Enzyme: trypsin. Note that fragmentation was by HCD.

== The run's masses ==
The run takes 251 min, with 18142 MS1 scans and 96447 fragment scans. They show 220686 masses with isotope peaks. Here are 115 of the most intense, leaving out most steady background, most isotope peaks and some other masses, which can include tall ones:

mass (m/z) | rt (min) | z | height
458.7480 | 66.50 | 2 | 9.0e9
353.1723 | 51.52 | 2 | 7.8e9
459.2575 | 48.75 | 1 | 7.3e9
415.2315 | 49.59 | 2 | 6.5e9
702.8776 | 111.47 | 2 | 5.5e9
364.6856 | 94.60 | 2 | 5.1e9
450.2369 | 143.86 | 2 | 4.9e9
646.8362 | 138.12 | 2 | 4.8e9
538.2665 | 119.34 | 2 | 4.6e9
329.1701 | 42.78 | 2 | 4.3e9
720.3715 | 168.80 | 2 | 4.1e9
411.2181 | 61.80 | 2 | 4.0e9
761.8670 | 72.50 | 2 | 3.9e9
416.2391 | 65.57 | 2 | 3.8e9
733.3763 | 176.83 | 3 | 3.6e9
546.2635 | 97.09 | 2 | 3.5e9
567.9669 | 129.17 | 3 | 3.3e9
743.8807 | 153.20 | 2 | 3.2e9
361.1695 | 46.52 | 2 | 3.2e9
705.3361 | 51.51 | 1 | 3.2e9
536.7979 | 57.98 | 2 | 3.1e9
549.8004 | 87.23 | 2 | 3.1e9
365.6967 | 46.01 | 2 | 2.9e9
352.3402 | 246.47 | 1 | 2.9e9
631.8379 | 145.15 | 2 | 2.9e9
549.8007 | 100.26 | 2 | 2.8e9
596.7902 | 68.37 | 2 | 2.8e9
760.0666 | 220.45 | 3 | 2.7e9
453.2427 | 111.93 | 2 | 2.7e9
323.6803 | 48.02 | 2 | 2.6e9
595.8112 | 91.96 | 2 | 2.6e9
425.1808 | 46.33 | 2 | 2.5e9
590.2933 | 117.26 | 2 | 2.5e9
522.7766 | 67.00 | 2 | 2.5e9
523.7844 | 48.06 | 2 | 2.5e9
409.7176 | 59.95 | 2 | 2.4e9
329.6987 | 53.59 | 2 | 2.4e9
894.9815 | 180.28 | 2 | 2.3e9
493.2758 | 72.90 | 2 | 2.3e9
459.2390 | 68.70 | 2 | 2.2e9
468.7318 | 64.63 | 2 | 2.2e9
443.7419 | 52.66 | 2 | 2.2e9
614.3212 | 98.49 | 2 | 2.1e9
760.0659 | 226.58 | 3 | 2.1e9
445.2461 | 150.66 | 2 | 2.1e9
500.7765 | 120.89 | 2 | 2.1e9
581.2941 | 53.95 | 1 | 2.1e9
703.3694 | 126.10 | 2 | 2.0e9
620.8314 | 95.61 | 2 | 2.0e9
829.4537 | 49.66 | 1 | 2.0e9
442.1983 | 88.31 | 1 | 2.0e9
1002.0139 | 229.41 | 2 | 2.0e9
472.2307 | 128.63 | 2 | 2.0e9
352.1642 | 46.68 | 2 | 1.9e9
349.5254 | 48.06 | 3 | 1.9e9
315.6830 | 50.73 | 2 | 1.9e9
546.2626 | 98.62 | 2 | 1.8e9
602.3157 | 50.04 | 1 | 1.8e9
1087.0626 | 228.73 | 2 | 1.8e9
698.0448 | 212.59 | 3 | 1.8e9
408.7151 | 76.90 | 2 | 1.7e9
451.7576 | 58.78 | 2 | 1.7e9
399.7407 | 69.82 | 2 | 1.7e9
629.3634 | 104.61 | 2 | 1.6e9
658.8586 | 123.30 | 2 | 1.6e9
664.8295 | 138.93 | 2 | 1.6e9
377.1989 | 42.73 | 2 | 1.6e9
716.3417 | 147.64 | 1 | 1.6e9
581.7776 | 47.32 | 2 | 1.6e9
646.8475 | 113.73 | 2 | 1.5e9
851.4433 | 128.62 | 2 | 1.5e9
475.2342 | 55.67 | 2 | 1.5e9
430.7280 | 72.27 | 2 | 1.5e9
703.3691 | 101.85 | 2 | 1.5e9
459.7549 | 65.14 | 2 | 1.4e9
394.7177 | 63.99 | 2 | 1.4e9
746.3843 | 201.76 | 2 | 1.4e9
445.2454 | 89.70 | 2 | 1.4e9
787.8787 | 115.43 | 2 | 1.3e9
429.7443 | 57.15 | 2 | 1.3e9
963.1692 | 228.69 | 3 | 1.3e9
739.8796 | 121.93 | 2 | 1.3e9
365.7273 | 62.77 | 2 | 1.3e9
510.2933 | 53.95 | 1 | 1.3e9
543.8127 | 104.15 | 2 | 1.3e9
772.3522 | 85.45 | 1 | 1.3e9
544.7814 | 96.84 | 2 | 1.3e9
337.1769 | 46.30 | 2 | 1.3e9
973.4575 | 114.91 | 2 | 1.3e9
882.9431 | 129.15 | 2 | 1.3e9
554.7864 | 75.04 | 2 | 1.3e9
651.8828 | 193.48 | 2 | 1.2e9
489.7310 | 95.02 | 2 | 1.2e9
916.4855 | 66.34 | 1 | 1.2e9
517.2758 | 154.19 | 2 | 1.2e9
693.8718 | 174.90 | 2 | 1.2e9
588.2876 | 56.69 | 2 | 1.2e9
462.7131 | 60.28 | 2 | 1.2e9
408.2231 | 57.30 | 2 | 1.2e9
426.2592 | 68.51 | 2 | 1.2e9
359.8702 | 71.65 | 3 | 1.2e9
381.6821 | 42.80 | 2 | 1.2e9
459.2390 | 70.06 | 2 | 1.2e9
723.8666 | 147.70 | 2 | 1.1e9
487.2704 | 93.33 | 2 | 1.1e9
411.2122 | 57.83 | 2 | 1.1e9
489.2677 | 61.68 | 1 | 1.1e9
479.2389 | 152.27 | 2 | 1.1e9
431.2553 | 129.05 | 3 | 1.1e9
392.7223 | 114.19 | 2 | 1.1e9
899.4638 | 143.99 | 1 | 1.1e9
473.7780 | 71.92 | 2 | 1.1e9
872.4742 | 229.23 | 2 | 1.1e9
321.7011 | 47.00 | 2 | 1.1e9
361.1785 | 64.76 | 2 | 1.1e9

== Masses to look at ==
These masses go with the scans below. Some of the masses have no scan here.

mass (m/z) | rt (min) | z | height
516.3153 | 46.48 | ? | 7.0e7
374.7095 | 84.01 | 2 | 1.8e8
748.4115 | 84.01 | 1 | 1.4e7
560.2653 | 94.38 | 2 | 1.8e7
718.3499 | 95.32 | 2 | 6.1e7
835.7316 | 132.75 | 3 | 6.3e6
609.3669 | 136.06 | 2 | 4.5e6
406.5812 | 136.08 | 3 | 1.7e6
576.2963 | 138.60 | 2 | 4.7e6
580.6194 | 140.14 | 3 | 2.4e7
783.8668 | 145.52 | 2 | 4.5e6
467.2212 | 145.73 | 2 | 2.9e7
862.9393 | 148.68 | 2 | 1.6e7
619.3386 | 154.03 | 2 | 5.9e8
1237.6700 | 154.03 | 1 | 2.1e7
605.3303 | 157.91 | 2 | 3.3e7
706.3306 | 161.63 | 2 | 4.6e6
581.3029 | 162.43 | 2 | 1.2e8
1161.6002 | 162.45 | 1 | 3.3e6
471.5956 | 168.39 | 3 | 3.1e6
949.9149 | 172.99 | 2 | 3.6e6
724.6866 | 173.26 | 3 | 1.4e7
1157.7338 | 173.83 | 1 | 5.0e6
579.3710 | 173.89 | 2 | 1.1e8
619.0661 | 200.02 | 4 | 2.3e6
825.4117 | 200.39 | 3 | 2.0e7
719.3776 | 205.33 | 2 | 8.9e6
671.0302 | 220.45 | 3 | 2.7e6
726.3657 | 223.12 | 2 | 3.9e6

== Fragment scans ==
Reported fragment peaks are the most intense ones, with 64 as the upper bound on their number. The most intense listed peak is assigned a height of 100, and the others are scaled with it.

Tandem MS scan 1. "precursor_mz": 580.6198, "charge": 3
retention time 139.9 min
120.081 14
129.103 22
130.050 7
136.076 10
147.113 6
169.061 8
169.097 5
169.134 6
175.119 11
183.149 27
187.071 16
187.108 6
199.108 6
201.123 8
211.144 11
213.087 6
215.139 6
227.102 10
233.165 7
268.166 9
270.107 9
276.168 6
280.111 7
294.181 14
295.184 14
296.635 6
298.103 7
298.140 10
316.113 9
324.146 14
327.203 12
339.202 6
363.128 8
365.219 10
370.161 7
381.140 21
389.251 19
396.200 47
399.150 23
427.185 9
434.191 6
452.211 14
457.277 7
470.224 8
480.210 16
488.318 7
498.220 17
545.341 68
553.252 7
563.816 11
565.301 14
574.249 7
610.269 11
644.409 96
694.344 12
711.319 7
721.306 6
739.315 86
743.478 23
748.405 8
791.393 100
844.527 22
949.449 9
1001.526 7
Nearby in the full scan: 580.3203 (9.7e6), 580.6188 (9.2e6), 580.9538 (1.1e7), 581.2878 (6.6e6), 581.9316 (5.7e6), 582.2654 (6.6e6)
Interpretation: not identified

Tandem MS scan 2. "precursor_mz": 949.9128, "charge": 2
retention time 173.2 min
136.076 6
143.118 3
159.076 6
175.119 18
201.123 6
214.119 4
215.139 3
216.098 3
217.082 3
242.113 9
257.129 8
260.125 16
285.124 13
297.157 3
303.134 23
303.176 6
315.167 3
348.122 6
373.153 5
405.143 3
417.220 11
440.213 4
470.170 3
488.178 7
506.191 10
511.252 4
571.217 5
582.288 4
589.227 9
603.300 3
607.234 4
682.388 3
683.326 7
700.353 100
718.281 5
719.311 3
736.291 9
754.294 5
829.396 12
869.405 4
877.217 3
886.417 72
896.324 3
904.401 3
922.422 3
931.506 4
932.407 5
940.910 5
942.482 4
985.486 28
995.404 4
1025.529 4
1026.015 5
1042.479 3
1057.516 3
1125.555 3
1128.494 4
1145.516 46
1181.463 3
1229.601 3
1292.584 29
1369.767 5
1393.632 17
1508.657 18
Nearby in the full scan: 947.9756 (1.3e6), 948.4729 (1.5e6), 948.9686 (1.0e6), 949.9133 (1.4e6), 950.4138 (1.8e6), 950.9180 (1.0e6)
Interpretation: TGTMDTFC[Carbamidomethyl]VGEPWNQR 0.99
Assigned peaks: 159.076 [b2] | 175.119 [y1] | 217.082 [internal DT] | 242.113 [b3-H2O] | 260.125 [b3] | 303.176 [y2] | 348.122 [internal TMD] | 373.153 [b4-H2O] | 405.143 [internal GTMD] | 417.220 [y3] | 488.178 [b5-H2O] | 506.191 [b5] | 589.227 [b6-H2O] | 603.300 [y4] | 607.234 [b6] | 683.326 [y5-NH3] | 700.353 [y5] | 736.291 [b7-H2O] | 829.396 [y6] | 886.417 [y7] | 896.324 [b8-H2O] | 940.910 [precursor-H2O²⁺] | 985.486 [y8] | 995.404 [b9-H2O] | 1128.494 [y9-NH3] | 1145.516 [y9] | 1181.463 [b11-H2O] | 1292.584 [y10] | 1393.632 [y11] | 1508.657 [y12]

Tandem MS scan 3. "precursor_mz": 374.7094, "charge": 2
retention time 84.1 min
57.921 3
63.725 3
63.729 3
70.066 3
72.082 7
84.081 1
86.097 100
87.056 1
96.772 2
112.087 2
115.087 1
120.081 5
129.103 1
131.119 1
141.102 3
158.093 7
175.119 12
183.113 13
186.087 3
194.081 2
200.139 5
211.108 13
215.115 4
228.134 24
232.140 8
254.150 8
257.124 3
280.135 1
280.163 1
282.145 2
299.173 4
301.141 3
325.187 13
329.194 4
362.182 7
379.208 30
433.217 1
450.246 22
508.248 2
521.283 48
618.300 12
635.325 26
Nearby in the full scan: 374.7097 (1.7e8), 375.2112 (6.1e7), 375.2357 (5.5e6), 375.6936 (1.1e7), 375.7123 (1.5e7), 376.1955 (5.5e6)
Interpretation: LNAAFGR 0.99
Assigned peaks: 86.097 [imm. L/I] | 87.056 [imm. N] | 112.087 [imm. R-NH3] | 120.081 [imm. F] | 158.093 [y1-NH3] | 175.119 [y1] | 186.087 [internal NA] | 200.139 [a2] | 211.108 [b2-NH3] | 215.115 [y2-NH3] | 228.134 [b2] | 232.140 [y2] | 257.124 [internal NAA] | 282.145 [b3-NH3] | 299.173 [b3] | 362.182 [y3-NH3] | 379.208 [y3] | 433.217 [y4-NH3] | 450.246 [y4] | 521.283 [y5] | 618.300 [y6-NH3] | 635.325 [y6]

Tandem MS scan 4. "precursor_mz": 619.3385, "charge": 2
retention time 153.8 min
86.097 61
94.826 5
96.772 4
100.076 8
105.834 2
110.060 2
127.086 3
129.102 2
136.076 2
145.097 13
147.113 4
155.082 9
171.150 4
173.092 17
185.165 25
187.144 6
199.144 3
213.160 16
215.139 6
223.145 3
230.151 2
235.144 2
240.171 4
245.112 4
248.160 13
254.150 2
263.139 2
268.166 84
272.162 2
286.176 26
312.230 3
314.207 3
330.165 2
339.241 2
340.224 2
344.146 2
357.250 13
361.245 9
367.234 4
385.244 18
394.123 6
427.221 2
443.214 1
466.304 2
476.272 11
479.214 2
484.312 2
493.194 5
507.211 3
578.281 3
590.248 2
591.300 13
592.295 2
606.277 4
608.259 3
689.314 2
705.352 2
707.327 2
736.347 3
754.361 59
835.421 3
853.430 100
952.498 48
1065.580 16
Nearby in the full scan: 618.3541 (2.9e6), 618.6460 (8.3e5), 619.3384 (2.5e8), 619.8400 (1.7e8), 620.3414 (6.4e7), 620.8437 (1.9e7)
Interpretation: ATLVVYDDLTK 0.99
Assigned peaks: 86.097 [imm. L/I] | 129.102 [y1-H2O] | 136.076 [imm. Y] | 145.097 [a2] | 147.113 [y1] | 155.082 [b2-H2O] | 171.150 [internal VV-CO] | 173.092 [b2] | 185.165 [internal LV-CO] | 187.144 [internal TL-CO] | 199.144 [internal VV] | 213.160 [internal LV] | 215.139 [internal TL] | 230.151 [y2-H2O] | 235.144 [internal VY-CO] | 248.160 [y2] | 263.139 [internal VY] | 268.166 [b3-H2O] | 286.176 [b3] | 312.230 [internal LVV] | 314.207 [internal TLV] | 330.165 [internal DLT] | 344.146 [internal DDL] | 357.250 [a4] | 361.245 [y3] | 367.234 [b4-H2O] | 385.244 [b4] | 394.123 [internal YDD] | 427.221 [y7²⁺] | 466.304 [b5-H2O] | 476.272 [y4] | 484.312 [b5] | 493.194 [internal VYDD] | 507.211 [internal YDDL] | 591.300 [y5] | 736.347 [y6-H2O] | 754.361 [y6] | 835.421 [y7-H2O] | 853.430 [y7] | 952.498 [y8] | 1065.580 [y9]

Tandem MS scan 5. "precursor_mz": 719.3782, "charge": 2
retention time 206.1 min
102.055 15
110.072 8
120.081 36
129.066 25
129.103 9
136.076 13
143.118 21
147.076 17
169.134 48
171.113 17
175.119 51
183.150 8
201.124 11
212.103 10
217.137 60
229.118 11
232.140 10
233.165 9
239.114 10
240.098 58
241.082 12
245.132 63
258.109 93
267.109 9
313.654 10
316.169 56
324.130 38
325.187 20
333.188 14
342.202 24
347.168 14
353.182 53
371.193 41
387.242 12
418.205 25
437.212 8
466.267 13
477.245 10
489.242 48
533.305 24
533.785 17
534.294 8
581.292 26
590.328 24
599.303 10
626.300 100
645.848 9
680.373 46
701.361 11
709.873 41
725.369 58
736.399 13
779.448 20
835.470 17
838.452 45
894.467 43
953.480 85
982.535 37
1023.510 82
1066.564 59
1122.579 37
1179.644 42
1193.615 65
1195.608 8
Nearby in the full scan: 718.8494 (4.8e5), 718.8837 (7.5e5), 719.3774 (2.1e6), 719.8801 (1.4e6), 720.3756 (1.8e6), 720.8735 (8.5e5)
Interpretation: LMAVEDVFSITGR 0.99
Assigned peaks: 102.055 [imm. E] | 120.081 [imm. F] | 175.119 [y1] | 217.137 [a2] | 232.140 [y2] | 245.132 [b2] | 316.169 [b3] | 333.188 [y3] | 533.305 [y5] | 680.373 [y6] | 779.448 [y7] | 894.467 [y8] | 1023.510 [y9] | 1122.579 [y10] | 1193.615 [y11]

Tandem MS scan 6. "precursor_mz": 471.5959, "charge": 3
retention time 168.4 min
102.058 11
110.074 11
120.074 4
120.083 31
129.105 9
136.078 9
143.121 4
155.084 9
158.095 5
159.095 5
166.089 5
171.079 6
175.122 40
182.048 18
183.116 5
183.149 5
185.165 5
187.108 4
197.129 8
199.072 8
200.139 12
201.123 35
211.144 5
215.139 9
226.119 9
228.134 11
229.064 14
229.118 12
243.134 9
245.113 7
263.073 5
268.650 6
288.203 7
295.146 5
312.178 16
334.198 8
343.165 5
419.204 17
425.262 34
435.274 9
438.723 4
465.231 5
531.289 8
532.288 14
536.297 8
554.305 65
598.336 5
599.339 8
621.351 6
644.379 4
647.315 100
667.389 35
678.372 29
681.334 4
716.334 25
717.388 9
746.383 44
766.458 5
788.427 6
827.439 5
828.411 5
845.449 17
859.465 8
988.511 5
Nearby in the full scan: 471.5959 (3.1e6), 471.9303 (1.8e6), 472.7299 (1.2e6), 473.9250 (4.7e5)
Interpretation: no peptide assigned

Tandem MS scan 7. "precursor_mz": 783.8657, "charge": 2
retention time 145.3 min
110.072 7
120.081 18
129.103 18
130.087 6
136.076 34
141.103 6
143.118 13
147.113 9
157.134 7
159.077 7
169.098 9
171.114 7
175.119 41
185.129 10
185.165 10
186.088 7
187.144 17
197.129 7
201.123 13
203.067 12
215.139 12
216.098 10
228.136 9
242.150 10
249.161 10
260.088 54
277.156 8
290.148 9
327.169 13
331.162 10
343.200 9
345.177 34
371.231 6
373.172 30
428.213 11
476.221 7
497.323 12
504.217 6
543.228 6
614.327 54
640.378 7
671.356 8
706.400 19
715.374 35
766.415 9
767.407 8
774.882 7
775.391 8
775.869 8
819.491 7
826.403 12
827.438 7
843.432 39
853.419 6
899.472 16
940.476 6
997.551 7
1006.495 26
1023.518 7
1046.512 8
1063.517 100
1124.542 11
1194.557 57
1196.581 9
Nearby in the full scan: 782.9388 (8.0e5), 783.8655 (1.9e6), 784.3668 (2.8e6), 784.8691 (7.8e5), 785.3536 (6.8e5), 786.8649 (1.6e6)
Interpretation: SDGLMGYQTPNIDR 0.99
Assigned peaks: 136.076 [imm. Y] | 143.118 [internal GL-CO] | 171.114 [internal GL] | 175.119 [y1] | 203.067 [b2] | 228.136 [internal NI] | 260.088 [b3] | 290.148 [y2] | 327.169 [internal QTP] | 345.177 [a4] | 373.172 [b4] | 476.221 [a5] | 504.217 [b5] | 543.228 [b6-H2O] | 614.327 [y5] | 715.374 [y6] | 826.403 [y7-NH3] | 843.432 [y7] | 1006.495 [y8] | 1063.517 [y9] | 1194.557 [y10]

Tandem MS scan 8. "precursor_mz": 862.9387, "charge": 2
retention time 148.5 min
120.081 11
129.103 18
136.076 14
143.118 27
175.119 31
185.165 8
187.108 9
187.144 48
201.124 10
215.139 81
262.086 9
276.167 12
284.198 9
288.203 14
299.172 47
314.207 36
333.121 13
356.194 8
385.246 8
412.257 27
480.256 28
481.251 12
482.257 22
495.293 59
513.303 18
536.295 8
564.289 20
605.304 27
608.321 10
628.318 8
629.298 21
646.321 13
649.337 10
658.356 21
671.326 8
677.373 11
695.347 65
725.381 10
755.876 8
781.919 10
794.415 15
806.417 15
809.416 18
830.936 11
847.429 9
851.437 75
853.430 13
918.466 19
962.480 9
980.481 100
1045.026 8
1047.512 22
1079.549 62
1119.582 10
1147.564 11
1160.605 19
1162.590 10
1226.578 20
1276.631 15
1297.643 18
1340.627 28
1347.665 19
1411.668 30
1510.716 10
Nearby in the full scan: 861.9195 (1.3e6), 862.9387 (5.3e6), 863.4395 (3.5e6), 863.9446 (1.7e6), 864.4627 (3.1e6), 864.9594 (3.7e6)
Interpretation: TLVANM[Oxidation]VEGVSQGFTR 0.99
Assigned peaks: 120.081 [imm. F] | 175.119 [y1] | 187.108 [internal VS] | 187.144 [a2] | 215.139 [b2] | 262.086 [internal NM[Oxidation]] | 276.167 [y2] | 284.198 [internal LVA] | 314.207 [b3] | 333.121 [internal ANM[Oxidation]] | 385.246 [b4] | 480.256 [y4] | 482.257 [b5-NH3] | 608.321 [y5] | 628.318 [b6-H2O] | 629.298 [b6-NH3] | 646.321 [b6] | 695.347 [y6] | 755.876 [y14²⁺] | 794.415 [y7] | 830.936 [precursor-CH4SO²⁺] | 851.437 [y8] | 980.481 [y9] | 1079.549 [y10] | 1162.590 [y11-CH4SO] | 1226.578 [y11] | 1276.631 [y12-CH4SO] | 1340.627 [y12] | 1347.665 [y13-CH4SO] | 1411.668 [y13]

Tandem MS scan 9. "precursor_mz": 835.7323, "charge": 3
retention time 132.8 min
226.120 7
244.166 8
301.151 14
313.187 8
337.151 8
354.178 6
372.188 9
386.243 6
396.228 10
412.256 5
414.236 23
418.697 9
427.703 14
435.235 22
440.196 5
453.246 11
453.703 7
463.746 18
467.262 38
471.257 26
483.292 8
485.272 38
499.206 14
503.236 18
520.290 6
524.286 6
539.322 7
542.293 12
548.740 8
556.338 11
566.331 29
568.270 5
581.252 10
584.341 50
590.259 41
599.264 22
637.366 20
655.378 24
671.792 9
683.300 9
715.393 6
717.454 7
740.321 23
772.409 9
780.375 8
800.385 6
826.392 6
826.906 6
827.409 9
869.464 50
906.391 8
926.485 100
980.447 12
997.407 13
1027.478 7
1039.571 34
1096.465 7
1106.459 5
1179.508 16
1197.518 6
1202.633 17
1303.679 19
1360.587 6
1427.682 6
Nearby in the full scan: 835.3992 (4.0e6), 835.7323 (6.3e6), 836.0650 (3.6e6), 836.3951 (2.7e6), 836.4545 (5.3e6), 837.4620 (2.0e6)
Interpretation: unassigned

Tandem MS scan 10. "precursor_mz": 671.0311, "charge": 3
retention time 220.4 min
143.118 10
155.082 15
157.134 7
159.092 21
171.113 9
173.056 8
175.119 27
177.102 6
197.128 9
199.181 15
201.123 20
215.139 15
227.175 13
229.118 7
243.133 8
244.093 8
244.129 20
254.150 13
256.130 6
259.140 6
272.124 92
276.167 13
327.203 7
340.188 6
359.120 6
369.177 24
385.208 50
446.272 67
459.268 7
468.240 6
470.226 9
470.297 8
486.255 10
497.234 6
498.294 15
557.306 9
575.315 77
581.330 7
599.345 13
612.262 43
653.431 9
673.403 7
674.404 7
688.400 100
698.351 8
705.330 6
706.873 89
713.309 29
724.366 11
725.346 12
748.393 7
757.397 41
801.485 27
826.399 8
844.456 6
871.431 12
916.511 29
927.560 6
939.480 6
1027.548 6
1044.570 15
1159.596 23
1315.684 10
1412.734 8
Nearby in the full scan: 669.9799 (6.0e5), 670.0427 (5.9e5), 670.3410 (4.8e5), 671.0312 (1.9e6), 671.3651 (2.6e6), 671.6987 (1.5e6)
Interpretation: DGVLITPGVDQDILEGITR 0.99
Assigned peaks: 143.118 [internal GI-CO] | 155.082 [internal PG] | 171.113 [internal GI] | 173.056 [b2] | 175.119 [y1] | 197.128 [internal IT-H2O] | 199.181 [internal LI-CO] | 201.123 [internal DI-CO] | 215.139 [internal IT] | 227.175 [internal LI] | 229.118 [internal DI] | 243.133 [internal LE] | 244.093 [internal DQ] | 244.129 [a3] | 254.150 [internal PGV] | 256.130 [internal TPG] | 259.140 [y2-NH3] | 272.124 [b3] | 276.167 [y2] | 359.120 [internal DQD] | 369.177 [internal PGVD] | 385.208 [b4] | 446.272 [y4] | 470.297 [a5] | 497.234 [internal PGVDQ] | 498.294 [b5] | 557.306 [y5-H2O] | 575.315 [y5] | 581.330 [b6-H2O] | 599.345 [b6] | 612.262 [internal PGVDQD] | 688.400 [y6] | 706.873 [y13²⁺] | 748.393 [y14-H2O²⁺] | 757.397 [y14²⁺] | 801.485 [y7] | 916.511 [y8] | 1027.548 [y9-NH3] | 1044.570 [y9] | 1159.596 [y10] | 1315.684 [y12] | 1412.734 [y13]

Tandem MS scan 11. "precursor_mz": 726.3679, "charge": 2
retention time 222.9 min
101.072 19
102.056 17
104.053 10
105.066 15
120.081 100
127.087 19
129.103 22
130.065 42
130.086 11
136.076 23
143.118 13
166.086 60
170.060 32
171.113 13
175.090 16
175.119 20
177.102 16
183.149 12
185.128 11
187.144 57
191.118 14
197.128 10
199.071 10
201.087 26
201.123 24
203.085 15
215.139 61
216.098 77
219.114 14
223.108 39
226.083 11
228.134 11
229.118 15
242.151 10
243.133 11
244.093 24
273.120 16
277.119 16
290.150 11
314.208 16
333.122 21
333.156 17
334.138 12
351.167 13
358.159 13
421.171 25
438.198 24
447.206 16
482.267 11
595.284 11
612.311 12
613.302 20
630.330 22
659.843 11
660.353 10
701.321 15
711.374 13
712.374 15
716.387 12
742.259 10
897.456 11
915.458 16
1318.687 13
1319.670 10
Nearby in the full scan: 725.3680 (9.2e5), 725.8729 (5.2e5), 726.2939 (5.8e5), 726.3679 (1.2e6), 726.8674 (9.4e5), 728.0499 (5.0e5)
Interpretation: TLVANMVEGVSQGF 0.99
Assigned peaks: 101.072 [imm. Q] | 102.056 [imm. E] | 104.053 [imm. M] | 120.081 [imm. F] | 143.118 [internal VA-CO] | 166.086 [y1] | 171.113 [internal VA] | 187.144 [a2] | 197.128 [b2-H2O] | 201.123 [internal VE-CO] | 215.139 [b2] | 216.098 [internal SQ] | 223.108 [y2] | 229.118 [internal VE] | 273.120 [internal SQG] | 314.208 [b3] | 333.156 [y3-H2O] | 334.138 [y3-NH3] | 351.167 [y3] | 421.171 [y4-NH3] | 438.198 [y4] | 613.302 [b6-NH3] | 630.330 [b6] | 712.374 [b7-NH3] | 897.456 [b9-H2O] | 915.458 [b9]

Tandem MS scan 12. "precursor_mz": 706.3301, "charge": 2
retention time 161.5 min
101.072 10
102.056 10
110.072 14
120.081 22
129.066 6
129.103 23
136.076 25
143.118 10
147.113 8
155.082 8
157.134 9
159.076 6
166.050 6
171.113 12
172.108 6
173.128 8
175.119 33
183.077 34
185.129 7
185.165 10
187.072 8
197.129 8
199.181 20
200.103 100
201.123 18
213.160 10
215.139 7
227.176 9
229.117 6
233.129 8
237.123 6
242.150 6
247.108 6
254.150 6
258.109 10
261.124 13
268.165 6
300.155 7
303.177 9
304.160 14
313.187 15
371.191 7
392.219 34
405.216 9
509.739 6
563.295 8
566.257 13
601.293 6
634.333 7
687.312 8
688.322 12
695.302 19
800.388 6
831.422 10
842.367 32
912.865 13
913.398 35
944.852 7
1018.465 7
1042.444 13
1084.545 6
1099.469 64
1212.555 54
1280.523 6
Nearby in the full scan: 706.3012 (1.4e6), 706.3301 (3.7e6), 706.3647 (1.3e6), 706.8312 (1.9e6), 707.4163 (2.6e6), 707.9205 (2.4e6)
Interpretation: AQLGEAFEFDRE 0.99
Assigned peaks: 101.072 [imm. Q] | 102.056 [imm. E] | 120.081 [imm. F] | 143.118 [internal LG-CO] | 159.076 [internal GE-CO] | 171.113 [internal LG] | 172.108 [a2] | 183.077 [b2-NH3] | 187.072 [internal GE] | 200.103 [b2] | 242.150 [internal QL] | 258.109 [internal GEA] | 300.155 [internal LGE] | 304.160 [y2] | 313.187 [b3] | 371.191 [internal LGEA] | 566.257 [y4] | 695.302 [y5] | 842.367 [y6] | 913.398 [y7] | 1042.444 [y8] | 1099.469 [y9] | 1212.555 [y10]

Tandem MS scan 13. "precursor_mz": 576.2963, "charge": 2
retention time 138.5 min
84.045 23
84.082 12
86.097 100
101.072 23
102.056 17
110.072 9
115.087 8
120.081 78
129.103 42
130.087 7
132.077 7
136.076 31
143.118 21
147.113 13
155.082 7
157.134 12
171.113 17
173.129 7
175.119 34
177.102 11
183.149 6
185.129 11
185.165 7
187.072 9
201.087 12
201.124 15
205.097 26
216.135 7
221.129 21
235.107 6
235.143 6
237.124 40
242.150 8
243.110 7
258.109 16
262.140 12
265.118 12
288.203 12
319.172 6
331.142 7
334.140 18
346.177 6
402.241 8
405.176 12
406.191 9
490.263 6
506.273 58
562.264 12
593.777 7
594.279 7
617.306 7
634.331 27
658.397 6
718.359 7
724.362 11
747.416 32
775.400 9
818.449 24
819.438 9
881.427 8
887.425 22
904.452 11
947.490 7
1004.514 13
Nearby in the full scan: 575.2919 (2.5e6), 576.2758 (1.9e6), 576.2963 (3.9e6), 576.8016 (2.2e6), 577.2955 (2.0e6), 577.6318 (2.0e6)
Interpretation: FGEALQPSFR 0.99
Assigned peaks: 84.045 [imm. E-H2O] | 86.097 [imm. L/I] | 101.072 [imm. Q] | 102.056 [imm. E] | 120.081 [imm. F] | 157.134 [internal AL-CO] | 175.119 [y1] | 177.102 [a2] | 185.129 [internal AL] | 187.072 [internal GE] | 201.087 [internal EA] | 205.097 [b2] | 235.107 [internal SF] | 242.150 [internal LQ] | 258.109 [internal GEA] | 334.140 [b3] | 405.176 [b4] | 506.273 [y4] | 617.306 [y5-NH3] | 634.331 [y5] | 747.416 [y6] | 818.449 [y7] | 947.490 [y8] | 1004.514 [y9]

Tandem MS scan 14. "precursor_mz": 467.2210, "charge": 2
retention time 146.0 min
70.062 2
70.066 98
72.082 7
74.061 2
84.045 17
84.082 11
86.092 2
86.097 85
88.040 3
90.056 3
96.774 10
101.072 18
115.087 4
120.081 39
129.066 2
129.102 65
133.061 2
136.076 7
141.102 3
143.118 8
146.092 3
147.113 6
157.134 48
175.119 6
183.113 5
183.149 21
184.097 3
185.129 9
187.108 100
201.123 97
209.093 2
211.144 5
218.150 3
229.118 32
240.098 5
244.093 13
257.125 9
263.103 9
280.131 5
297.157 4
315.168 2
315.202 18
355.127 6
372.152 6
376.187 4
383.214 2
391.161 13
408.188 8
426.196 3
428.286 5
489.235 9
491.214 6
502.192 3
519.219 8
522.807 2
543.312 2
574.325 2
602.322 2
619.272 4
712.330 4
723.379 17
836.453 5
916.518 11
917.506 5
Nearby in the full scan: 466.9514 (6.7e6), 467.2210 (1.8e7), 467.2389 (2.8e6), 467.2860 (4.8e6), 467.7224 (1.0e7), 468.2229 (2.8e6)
Interpretation: DLFDQQPA 0.98
Assigned peaks: 70.066 [imm. P] | 84.045 [imm. Q-NH3] | 86.097 [imm. L/I] | 88.040 [a1] | 90.056 [y1] | 101.072 [imm. Q] | 120.081 [imm. F] | 187.108 [y2] | 201.123 [a2] | 229.118 [b2] | 244.093 [internal DQ] | 257.125 [internal QQ] | 263.103 [internal FD] | 297.157 [y3-H2O] | 315.168 [y3] | 372.152 [internal DQQ] | 376.187 [b3] | 391.161 [internal FDQ] | 426.196 [y4-NH3] | 491.214 [b4] | 519.219 [internal FDQQ] | 619.272 [b5]

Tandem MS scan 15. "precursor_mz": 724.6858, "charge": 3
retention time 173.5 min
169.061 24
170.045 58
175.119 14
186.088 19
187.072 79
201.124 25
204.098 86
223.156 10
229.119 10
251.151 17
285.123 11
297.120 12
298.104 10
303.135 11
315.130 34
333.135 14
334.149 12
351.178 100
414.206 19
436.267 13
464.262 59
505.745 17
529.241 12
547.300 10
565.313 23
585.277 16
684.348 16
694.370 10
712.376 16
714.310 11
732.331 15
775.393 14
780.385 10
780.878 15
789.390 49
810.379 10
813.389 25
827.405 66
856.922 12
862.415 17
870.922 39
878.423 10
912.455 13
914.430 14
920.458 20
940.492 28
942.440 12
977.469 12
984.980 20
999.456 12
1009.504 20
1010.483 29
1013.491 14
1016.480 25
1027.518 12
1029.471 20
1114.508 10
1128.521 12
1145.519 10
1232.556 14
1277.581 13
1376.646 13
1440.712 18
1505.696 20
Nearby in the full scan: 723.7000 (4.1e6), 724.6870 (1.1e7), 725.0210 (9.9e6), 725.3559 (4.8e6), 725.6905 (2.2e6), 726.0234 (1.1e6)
Interpretation: VNHITFDLSEGNLHYVEGQ 0.99
Assigned peaks: 186.088 [y2-H2O] | 187.072 [y2-NH3] | 201.124 [internal LS] | 204.098 [y2] | 223.156 [internal HI-CO] | 229.119 [internal DL] | 251.151 [internal HI] | 315.130 [y3-H2O] | 334.149 [b3-NH3] | 351.178 [b3] | 414.206 [b7²⁺] | 436.267 [a4] | 464.262 [b4] | 529.241 [internal HYVE] | 547.300 [b5-H2O] | 565.313 [b5] | 694.370 [b6-H2O] | 712.376 [b6] | 732.331 [y6] | 780.385 [b14-H2O²⁺] | 780.878 [b14-NH3²⁺] | 789.390 [b14²⁺] | 810.379 [b7-NH3] | 827.405 [b7] | 862.415 [b15-NH3²⁺] | 870.922 [b15²⁺] | 920.458 [b16²⁺] | 940.492 [b8] | 942.440 [y8-NH3] | 984.980 [b17²⁺] | 999.456 [y9-NH3] | 1009.504 [b9-H2O] | 1013.491 [b18²⁺] | 1016.480 [y9] | 1027.518 [b9] | 1145.519 [y10] | 1232.556 [y11] | 1440.712 [b13]

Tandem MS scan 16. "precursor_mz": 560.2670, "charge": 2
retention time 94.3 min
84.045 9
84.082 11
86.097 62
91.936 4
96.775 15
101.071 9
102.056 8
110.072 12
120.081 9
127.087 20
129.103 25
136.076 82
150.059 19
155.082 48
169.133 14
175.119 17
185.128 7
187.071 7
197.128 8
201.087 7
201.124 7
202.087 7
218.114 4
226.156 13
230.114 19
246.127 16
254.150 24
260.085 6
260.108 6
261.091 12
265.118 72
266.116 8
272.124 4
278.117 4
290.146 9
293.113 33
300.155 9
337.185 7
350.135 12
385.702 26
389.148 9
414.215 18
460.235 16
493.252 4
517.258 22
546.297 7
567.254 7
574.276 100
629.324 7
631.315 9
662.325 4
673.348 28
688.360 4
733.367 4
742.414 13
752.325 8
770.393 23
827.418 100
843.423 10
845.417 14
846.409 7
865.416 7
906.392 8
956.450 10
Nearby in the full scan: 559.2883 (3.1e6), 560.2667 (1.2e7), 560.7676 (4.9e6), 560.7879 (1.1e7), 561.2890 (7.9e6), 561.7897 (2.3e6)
Interpretation: YEGPVGGPGMR 0.99
Assigned peaks: 84.045 [imm. E-H2O] | 102.056 [imm. E] | 127.087 [internal GP-CO] | 136.076 [imm. Y] | 155.082 [internal GP] | 169.133 [internal PV-CO] | 175.119 [y1] | 187.071 [internal EG] | 197.128 [internal PV] | 254.150 [internal GPV] | 265.118 [a2] | 293.113 [b2] | 350.135 [b3] | 385.702 [y8²⁺] | 414.215 [y9²⁺] | 460.235 [y4] | 517.258 [y5] | 574.276 [y6] | 673.348 [y7] | 770.393 [y8] | 827.418 [y9] | 956.450 [y10]

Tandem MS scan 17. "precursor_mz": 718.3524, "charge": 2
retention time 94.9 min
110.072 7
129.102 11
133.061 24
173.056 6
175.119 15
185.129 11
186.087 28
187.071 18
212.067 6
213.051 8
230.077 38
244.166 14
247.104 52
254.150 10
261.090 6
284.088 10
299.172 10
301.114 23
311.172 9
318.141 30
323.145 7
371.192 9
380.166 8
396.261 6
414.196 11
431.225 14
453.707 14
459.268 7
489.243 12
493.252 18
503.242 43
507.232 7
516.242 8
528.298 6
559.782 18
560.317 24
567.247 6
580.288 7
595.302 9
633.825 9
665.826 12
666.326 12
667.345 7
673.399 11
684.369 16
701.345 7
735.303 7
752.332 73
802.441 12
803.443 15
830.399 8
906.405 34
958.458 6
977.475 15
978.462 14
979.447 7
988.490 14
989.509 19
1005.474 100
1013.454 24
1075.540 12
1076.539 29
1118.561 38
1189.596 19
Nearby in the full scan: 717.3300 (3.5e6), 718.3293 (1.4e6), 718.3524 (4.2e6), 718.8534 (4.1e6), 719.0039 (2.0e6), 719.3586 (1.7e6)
Interpretation: ANHGISGDPGVIANN 0.99
Assigned peaks: 110.072 [imm. H] | 133.061 [y1] | 173.056 [internal GD] | 185.129 [internal IA] | 186.087 [b2] | 230.077 [y2-NH3] | 247.104 [y2] | 254.150 [internal PGV] | 299.172 [internal IAN] | 301.114 [y3-NH3] | 318.141 [y3] | 323.145 [b3] | 380.166 [b4] | 414.196 [y4-NH3] | 431.225 [y4] | 453.707 [b10²⁺] | 493.252 [b5] | 503.242 [b11²⁺] | 559.782 [b12²⁺] | 580.288 [b6] | 595.302 [b13²⁺] | 667.345 [y7-NH3] | 684.369 [y7] | 735.303 [b8-NH3] | 752.332 [b8] | 906.405 [b10] | 977.475 [a11] | 1005.474 [b11] | 1118.561 [b12] | 1189.596 [b13]

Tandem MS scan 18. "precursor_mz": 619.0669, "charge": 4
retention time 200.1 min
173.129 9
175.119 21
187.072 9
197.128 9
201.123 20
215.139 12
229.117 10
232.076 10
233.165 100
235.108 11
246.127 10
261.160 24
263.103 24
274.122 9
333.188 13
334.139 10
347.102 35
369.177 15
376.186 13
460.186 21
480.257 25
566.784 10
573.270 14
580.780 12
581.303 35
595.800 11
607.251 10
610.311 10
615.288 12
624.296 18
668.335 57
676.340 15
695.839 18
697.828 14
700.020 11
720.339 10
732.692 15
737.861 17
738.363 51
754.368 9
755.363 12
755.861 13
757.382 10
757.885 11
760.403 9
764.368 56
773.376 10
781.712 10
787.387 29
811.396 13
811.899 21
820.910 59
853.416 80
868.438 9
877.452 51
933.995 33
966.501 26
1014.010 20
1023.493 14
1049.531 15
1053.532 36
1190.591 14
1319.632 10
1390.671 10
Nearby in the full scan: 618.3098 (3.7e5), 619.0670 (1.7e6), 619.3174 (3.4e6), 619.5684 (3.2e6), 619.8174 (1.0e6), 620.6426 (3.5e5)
Interpretation: IFDAC[Carbamidomethyl]LILHAEHSLNASTFSAR 0.99
Assigned peaks: 173.129 [internal SL-CO] | 175.119 [y1] | 187.072 [internal DA] | 201.123 [internal SL] | 232.076 [internal AC[Carbamidomethyl]] | 233.165 [a2] | 235.108 [internal FS] | 246.127 [internal C[Carbamidomethyl]L-CO] | 261.160 [b2] | 263.103 [internal FD] | 274.122 [internal C[Carbamidomethyl]L] | 333.188 [y3] | 334.139 [internal FDA] | 347.102 [internal DAC[Carbamidomethyl]] | 376.186 [b3] | 460.186 [internal DAC[Carbamidomethyl]L] | 480.257 [y4] | 581.303 [y5] | 595.800 [y11²⁺] | 607.251 [b5] | 668.335 [y6] | 676.340 [y18³⁺] | 695.839 [y13²⁺] | 700.020 [y19³⁺] | 720.339 [b6] | 738.363 [y20³⁺] | 754.368 [b13²⁺] | 755.363 [y14-H2O²⁺] | 755.861 [y14-NH3²⁺] | 764.368 [y14²⁺] | 787.387 [y21³⁺] | 811.899 [y15-H2O²⁺] | 820.910 [y15²⁺] | 853.416 [y8] | 877.452 [y16²⁺] | 933.995 [y17²⁺] | 966.501 [y9] | 1014.010 [y18²⁺] | 1049.531 [y19²⁺] | 1053.532 [y10] | 1190.591 [y11] | 1319.632 [y12] | 1390.671 [y13]

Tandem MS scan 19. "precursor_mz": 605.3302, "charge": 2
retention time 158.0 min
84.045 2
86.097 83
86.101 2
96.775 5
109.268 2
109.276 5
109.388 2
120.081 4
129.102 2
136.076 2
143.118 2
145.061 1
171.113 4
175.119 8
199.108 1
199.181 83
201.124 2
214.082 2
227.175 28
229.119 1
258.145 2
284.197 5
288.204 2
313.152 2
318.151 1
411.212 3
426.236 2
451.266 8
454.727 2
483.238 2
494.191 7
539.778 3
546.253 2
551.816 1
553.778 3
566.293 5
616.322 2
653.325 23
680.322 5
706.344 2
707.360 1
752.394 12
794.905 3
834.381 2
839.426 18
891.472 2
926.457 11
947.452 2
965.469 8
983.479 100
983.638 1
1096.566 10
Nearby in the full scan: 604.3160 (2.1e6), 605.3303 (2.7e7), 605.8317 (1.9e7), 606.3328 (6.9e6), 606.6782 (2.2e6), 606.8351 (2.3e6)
Interpretation: LLGSSVSDYIR 0.99
Assigned peaks: 86.097 [imm. L/I] | 136.076 [imm. Y] | 143.118 [internal LG-CO] | 145.061 [internal GS] | 171.113 [internal LG] | 175.119 [y1] | 199.181 [a2] | 227.175 [b2] | 258.145 [internal LGS] | 284.197 [b3] | 288.204 [y2] | 411.212 [y7-H2O²⁺] | 451.266 [y3] | 454.727 [y8-H2O²⁺] | 483.238 [y9-H2O²⁺] | 539.778 [y10-H2O²⁺] | 566.293 [y4] | 653.325 [y5] | 752.394 [y6] | 839.426 [y7] | 926.457 [y8] | 965.469 [y9-H2O] | 983.479 [y9] | 1096.566 [y10]

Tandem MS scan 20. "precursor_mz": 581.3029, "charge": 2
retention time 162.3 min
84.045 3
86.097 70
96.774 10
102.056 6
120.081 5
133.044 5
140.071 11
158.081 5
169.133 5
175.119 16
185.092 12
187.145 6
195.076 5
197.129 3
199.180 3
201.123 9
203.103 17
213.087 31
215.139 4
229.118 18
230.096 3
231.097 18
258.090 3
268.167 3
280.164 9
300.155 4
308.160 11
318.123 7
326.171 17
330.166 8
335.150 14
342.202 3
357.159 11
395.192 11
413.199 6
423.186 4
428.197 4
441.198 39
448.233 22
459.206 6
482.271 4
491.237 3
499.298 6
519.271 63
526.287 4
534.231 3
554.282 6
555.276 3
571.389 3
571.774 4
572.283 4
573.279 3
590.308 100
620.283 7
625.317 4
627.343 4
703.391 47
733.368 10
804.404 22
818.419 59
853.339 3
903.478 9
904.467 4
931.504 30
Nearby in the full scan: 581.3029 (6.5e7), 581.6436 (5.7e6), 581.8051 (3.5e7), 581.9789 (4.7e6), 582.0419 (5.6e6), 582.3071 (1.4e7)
Interpretation: Q[Deamidated]TLDLAALC[Carbamidomethyl]R 0.99
Assigned peaks: 86.097 [imm. L/I] | 102.056 [a1] | 133.044 [imm. C(cam)] | 175.119 [y1] | 187.145 [internal TL-CO] | 197.129 [internal TL-H2O] | 201.123 [internal LD-CO] | 203.103 [a2] | 213.087 [b2-H2O] | 215.139 [internal TL] | 229.118 [internal LD] | 231.097 [b2] | 300.155 [internal DLA] | 318.123 [y2-NH3] | 326.171 [b3-H2O] | 330.166 [internal TLD] | 335.150 [y2] | 342.202 [internal LDL] | 441.198 [b4-H2O] | 448.233 [y3] | 459.206 [b4] | 519.271 [y4] | 554.282 [b5-H2O] | 573.279 [y5-NH3] | 590.308 [y5] | 625.317 [b6-H2O] | 703.391 [y6] | 818.419 [y7] | 931.504 [y8]

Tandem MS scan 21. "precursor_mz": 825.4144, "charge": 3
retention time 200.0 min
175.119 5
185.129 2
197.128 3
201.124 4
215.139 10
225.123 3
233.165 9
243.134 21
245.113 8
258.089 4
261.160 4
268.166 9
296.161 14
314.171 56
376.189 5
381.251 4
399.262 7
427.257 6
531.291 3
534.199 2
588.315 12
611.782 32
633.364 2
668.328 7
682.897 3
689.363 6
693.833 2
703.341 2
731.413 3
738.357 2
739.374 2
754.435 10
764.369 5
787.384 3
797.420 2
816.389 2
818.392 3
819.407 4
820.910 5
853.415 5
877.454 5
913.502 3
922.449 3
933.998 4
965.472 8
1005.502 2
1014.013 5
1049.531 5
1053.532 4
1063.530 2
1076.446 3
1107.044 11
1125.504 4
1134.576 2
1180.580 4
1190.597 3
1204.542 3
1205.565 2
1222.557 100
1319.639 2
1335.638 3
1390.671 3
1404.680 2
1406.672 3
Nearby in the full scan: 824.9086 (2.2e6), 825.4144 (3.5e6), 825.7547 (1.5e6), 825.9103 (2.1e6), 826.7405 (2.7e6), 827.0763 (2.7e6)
Interpretation: IFDAC[Carbamidomethyl]LILHAEHSLNASTFSAR selected as M+1 0.99
Assigned peaks: 175.119 [y1] | 233.165 [a2] | 261.160 [b2] | 376.189 [b3] | 739.374 [y7] | 764.369 [y14²⁺] | 787.384 [y21³⁺] | 819.407 [precursor-NH3³⁺] | 820.910 [y15²⁺] | 853.415 [y8] | 877.454 [y16²⁺] | 933.998 [y17²⁺] | 1005.502 [y18-NH3²⁺] | 1014.013 [y18²⁺] | 1049.531 [y19²⁺] | 1053.532 [y10] | 1107.044 [y20²⁺] | 1180.580 [y21²⁺] | 1190.597 [y11] | 1319.639 [y12] | 1390.671 [y13]

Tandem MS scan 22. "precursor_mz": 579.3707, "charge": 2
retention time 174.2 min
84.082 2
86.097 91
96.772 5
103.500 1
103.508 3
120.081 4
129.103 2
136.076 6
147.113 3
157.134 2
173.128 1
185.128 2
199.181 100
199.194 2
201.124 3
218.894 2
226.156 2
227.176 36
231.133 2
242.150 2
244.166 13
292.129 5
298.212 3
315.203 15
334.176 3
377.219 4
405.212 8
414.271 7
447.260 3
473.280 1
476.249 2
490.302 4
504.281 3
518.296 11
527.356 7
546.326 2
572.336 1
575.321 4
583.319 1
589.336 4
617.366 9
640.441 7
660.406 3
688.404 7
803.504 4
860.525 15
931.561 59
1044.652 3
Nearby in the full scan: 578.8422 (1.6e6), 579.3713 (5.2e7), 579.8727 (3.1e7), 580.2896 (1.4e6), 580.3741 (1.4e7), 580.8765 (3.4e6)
Interpretation: LIAGYILVAPK 0.99
Assigned peaks: 84.082 [imm. K-NH3] | 86.097 [imm. L/I] | 129.103 [y1-H2O] | 136.076 [imm. Y] | 147.113 [y1] | 157.134 [internal IA-CO] | 185.128 [internal IA] | 199.181 [a2] | 226.156 [y2-H2O] | 227.176 [b2] | 242.150 [internal IAG] | 244.166 [y2] | 292.129 [internal AGY] | 298.212 [b3] | 315.203 [y3] | 334.176 [internal GYI] | 405.212 [internal IAGY] | 414.271 [y4] | 447.260 [internal GYIL] | 490.302 [a5] | 518.296 [b5] | 527.356 [y5] | 640.441 [y6] | 803.504 [y7] | 860.525 [y8] | 931.561 [y9] | 1044.652 [y10]

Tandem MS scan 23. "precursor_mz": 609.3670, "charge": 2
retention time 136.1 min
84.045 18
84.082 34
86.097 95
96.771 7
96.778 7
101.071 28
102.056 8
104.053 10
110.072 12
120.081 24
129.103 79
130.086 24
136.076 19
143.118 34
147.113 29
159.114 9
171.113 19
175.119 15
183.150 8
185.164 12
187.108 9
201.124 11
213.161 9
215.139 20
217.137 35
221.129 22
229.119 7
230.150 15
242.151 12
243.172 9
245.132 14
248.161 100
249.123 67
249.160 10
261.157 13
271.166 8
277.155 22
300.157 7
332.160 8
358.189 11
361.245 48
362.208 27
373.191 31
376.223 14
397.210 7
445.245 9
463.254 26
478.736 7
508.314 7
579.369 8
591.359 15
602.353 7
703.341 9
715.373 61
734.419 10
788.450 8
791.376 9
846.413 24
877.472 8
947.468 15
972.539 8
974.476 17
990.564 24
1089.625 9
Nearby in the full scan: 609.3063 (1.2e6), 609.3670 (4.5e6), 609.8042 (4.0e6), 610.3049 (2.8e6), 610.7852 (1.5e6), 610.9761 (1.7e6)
Interpretation: KVLDQAFGIVK 0.85
Assigned peaks: 84.045 [imm. Q-NH3] | 84.082 [imm. K-NH3] | 86.097 [imm. L/I] | 101.071 [imm. Q] | 120.081 [imm. F] | 129.103 [y1-H2O] | 130.086 [y1-NH3] | 147.113 [y1] | 877.472 [y8] | 972.539 [b9] | 990.564 [y9] | 1089.625 [y10]

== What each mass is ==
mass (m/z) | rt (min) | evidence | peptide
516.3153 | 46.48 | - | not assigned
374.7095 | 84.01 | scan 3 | LNAAFGR
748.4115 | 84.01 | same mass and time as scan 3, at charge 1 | LNAAFGR
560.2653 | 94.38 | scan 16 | YEGPVGGPGMR
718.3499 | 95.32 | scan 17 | ANHGISGDPGVIANN
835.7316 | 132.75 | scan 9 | not assigned
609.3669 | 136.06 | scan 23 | KVLDQAFGIVK
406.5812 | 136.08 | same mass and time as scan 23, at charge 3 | KVLDQAFGIVK
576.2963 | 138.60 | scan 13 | FGEALQPSFR
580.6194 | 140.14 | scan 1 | not assigned
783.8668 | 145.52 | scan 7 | SDGLMGYQTPNIDR
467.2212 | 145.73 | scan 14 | DLFDQQPA
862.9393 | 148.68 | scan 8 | TLVANM[Oxidation]VEGVSQGFTR
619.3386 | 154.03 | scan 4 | ATLVVYDDLTK
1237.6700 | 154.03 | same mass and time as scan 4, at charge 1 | ATLVVYDDLTK
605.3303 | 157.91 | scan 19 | LLGSSVSDYIR
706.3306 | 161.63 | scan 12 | AQLGEAFEFDRE
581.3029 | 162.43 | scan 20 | Q[Deamidated]TLDLAALC[Carbamidomethyl]R
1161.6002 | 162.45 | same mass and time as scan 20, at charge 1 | Q[Deamidated]TLDLAALC[Carbamidomethyl]R
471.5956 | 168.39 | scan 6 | not assigned
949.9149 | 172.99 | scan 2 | TGTMDTFC[Carbamidomethyl]VGEPWNQR
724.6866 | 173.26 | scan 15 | VNHITFDLSEGNLHYVEGQ
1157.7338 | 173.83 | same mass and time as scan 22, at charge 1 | LIAGYILVAPK
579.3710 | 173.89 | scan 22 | LIAGYILVAPK
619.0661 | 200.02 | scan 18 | IFDAC[Carbamidomethyl]LILHAEHSLNASTFSAR
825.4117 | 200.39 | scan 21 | IFDAC[Carbamidomethyl]LILHAEHSLNASTFSAR selected as M+1
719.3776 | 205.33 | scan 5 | LMAVEDVFSITGR
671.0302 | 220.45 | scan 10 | DGVLITPGVDQDILEGITR
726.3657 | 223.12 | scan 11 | TLVANMVEGVSQGF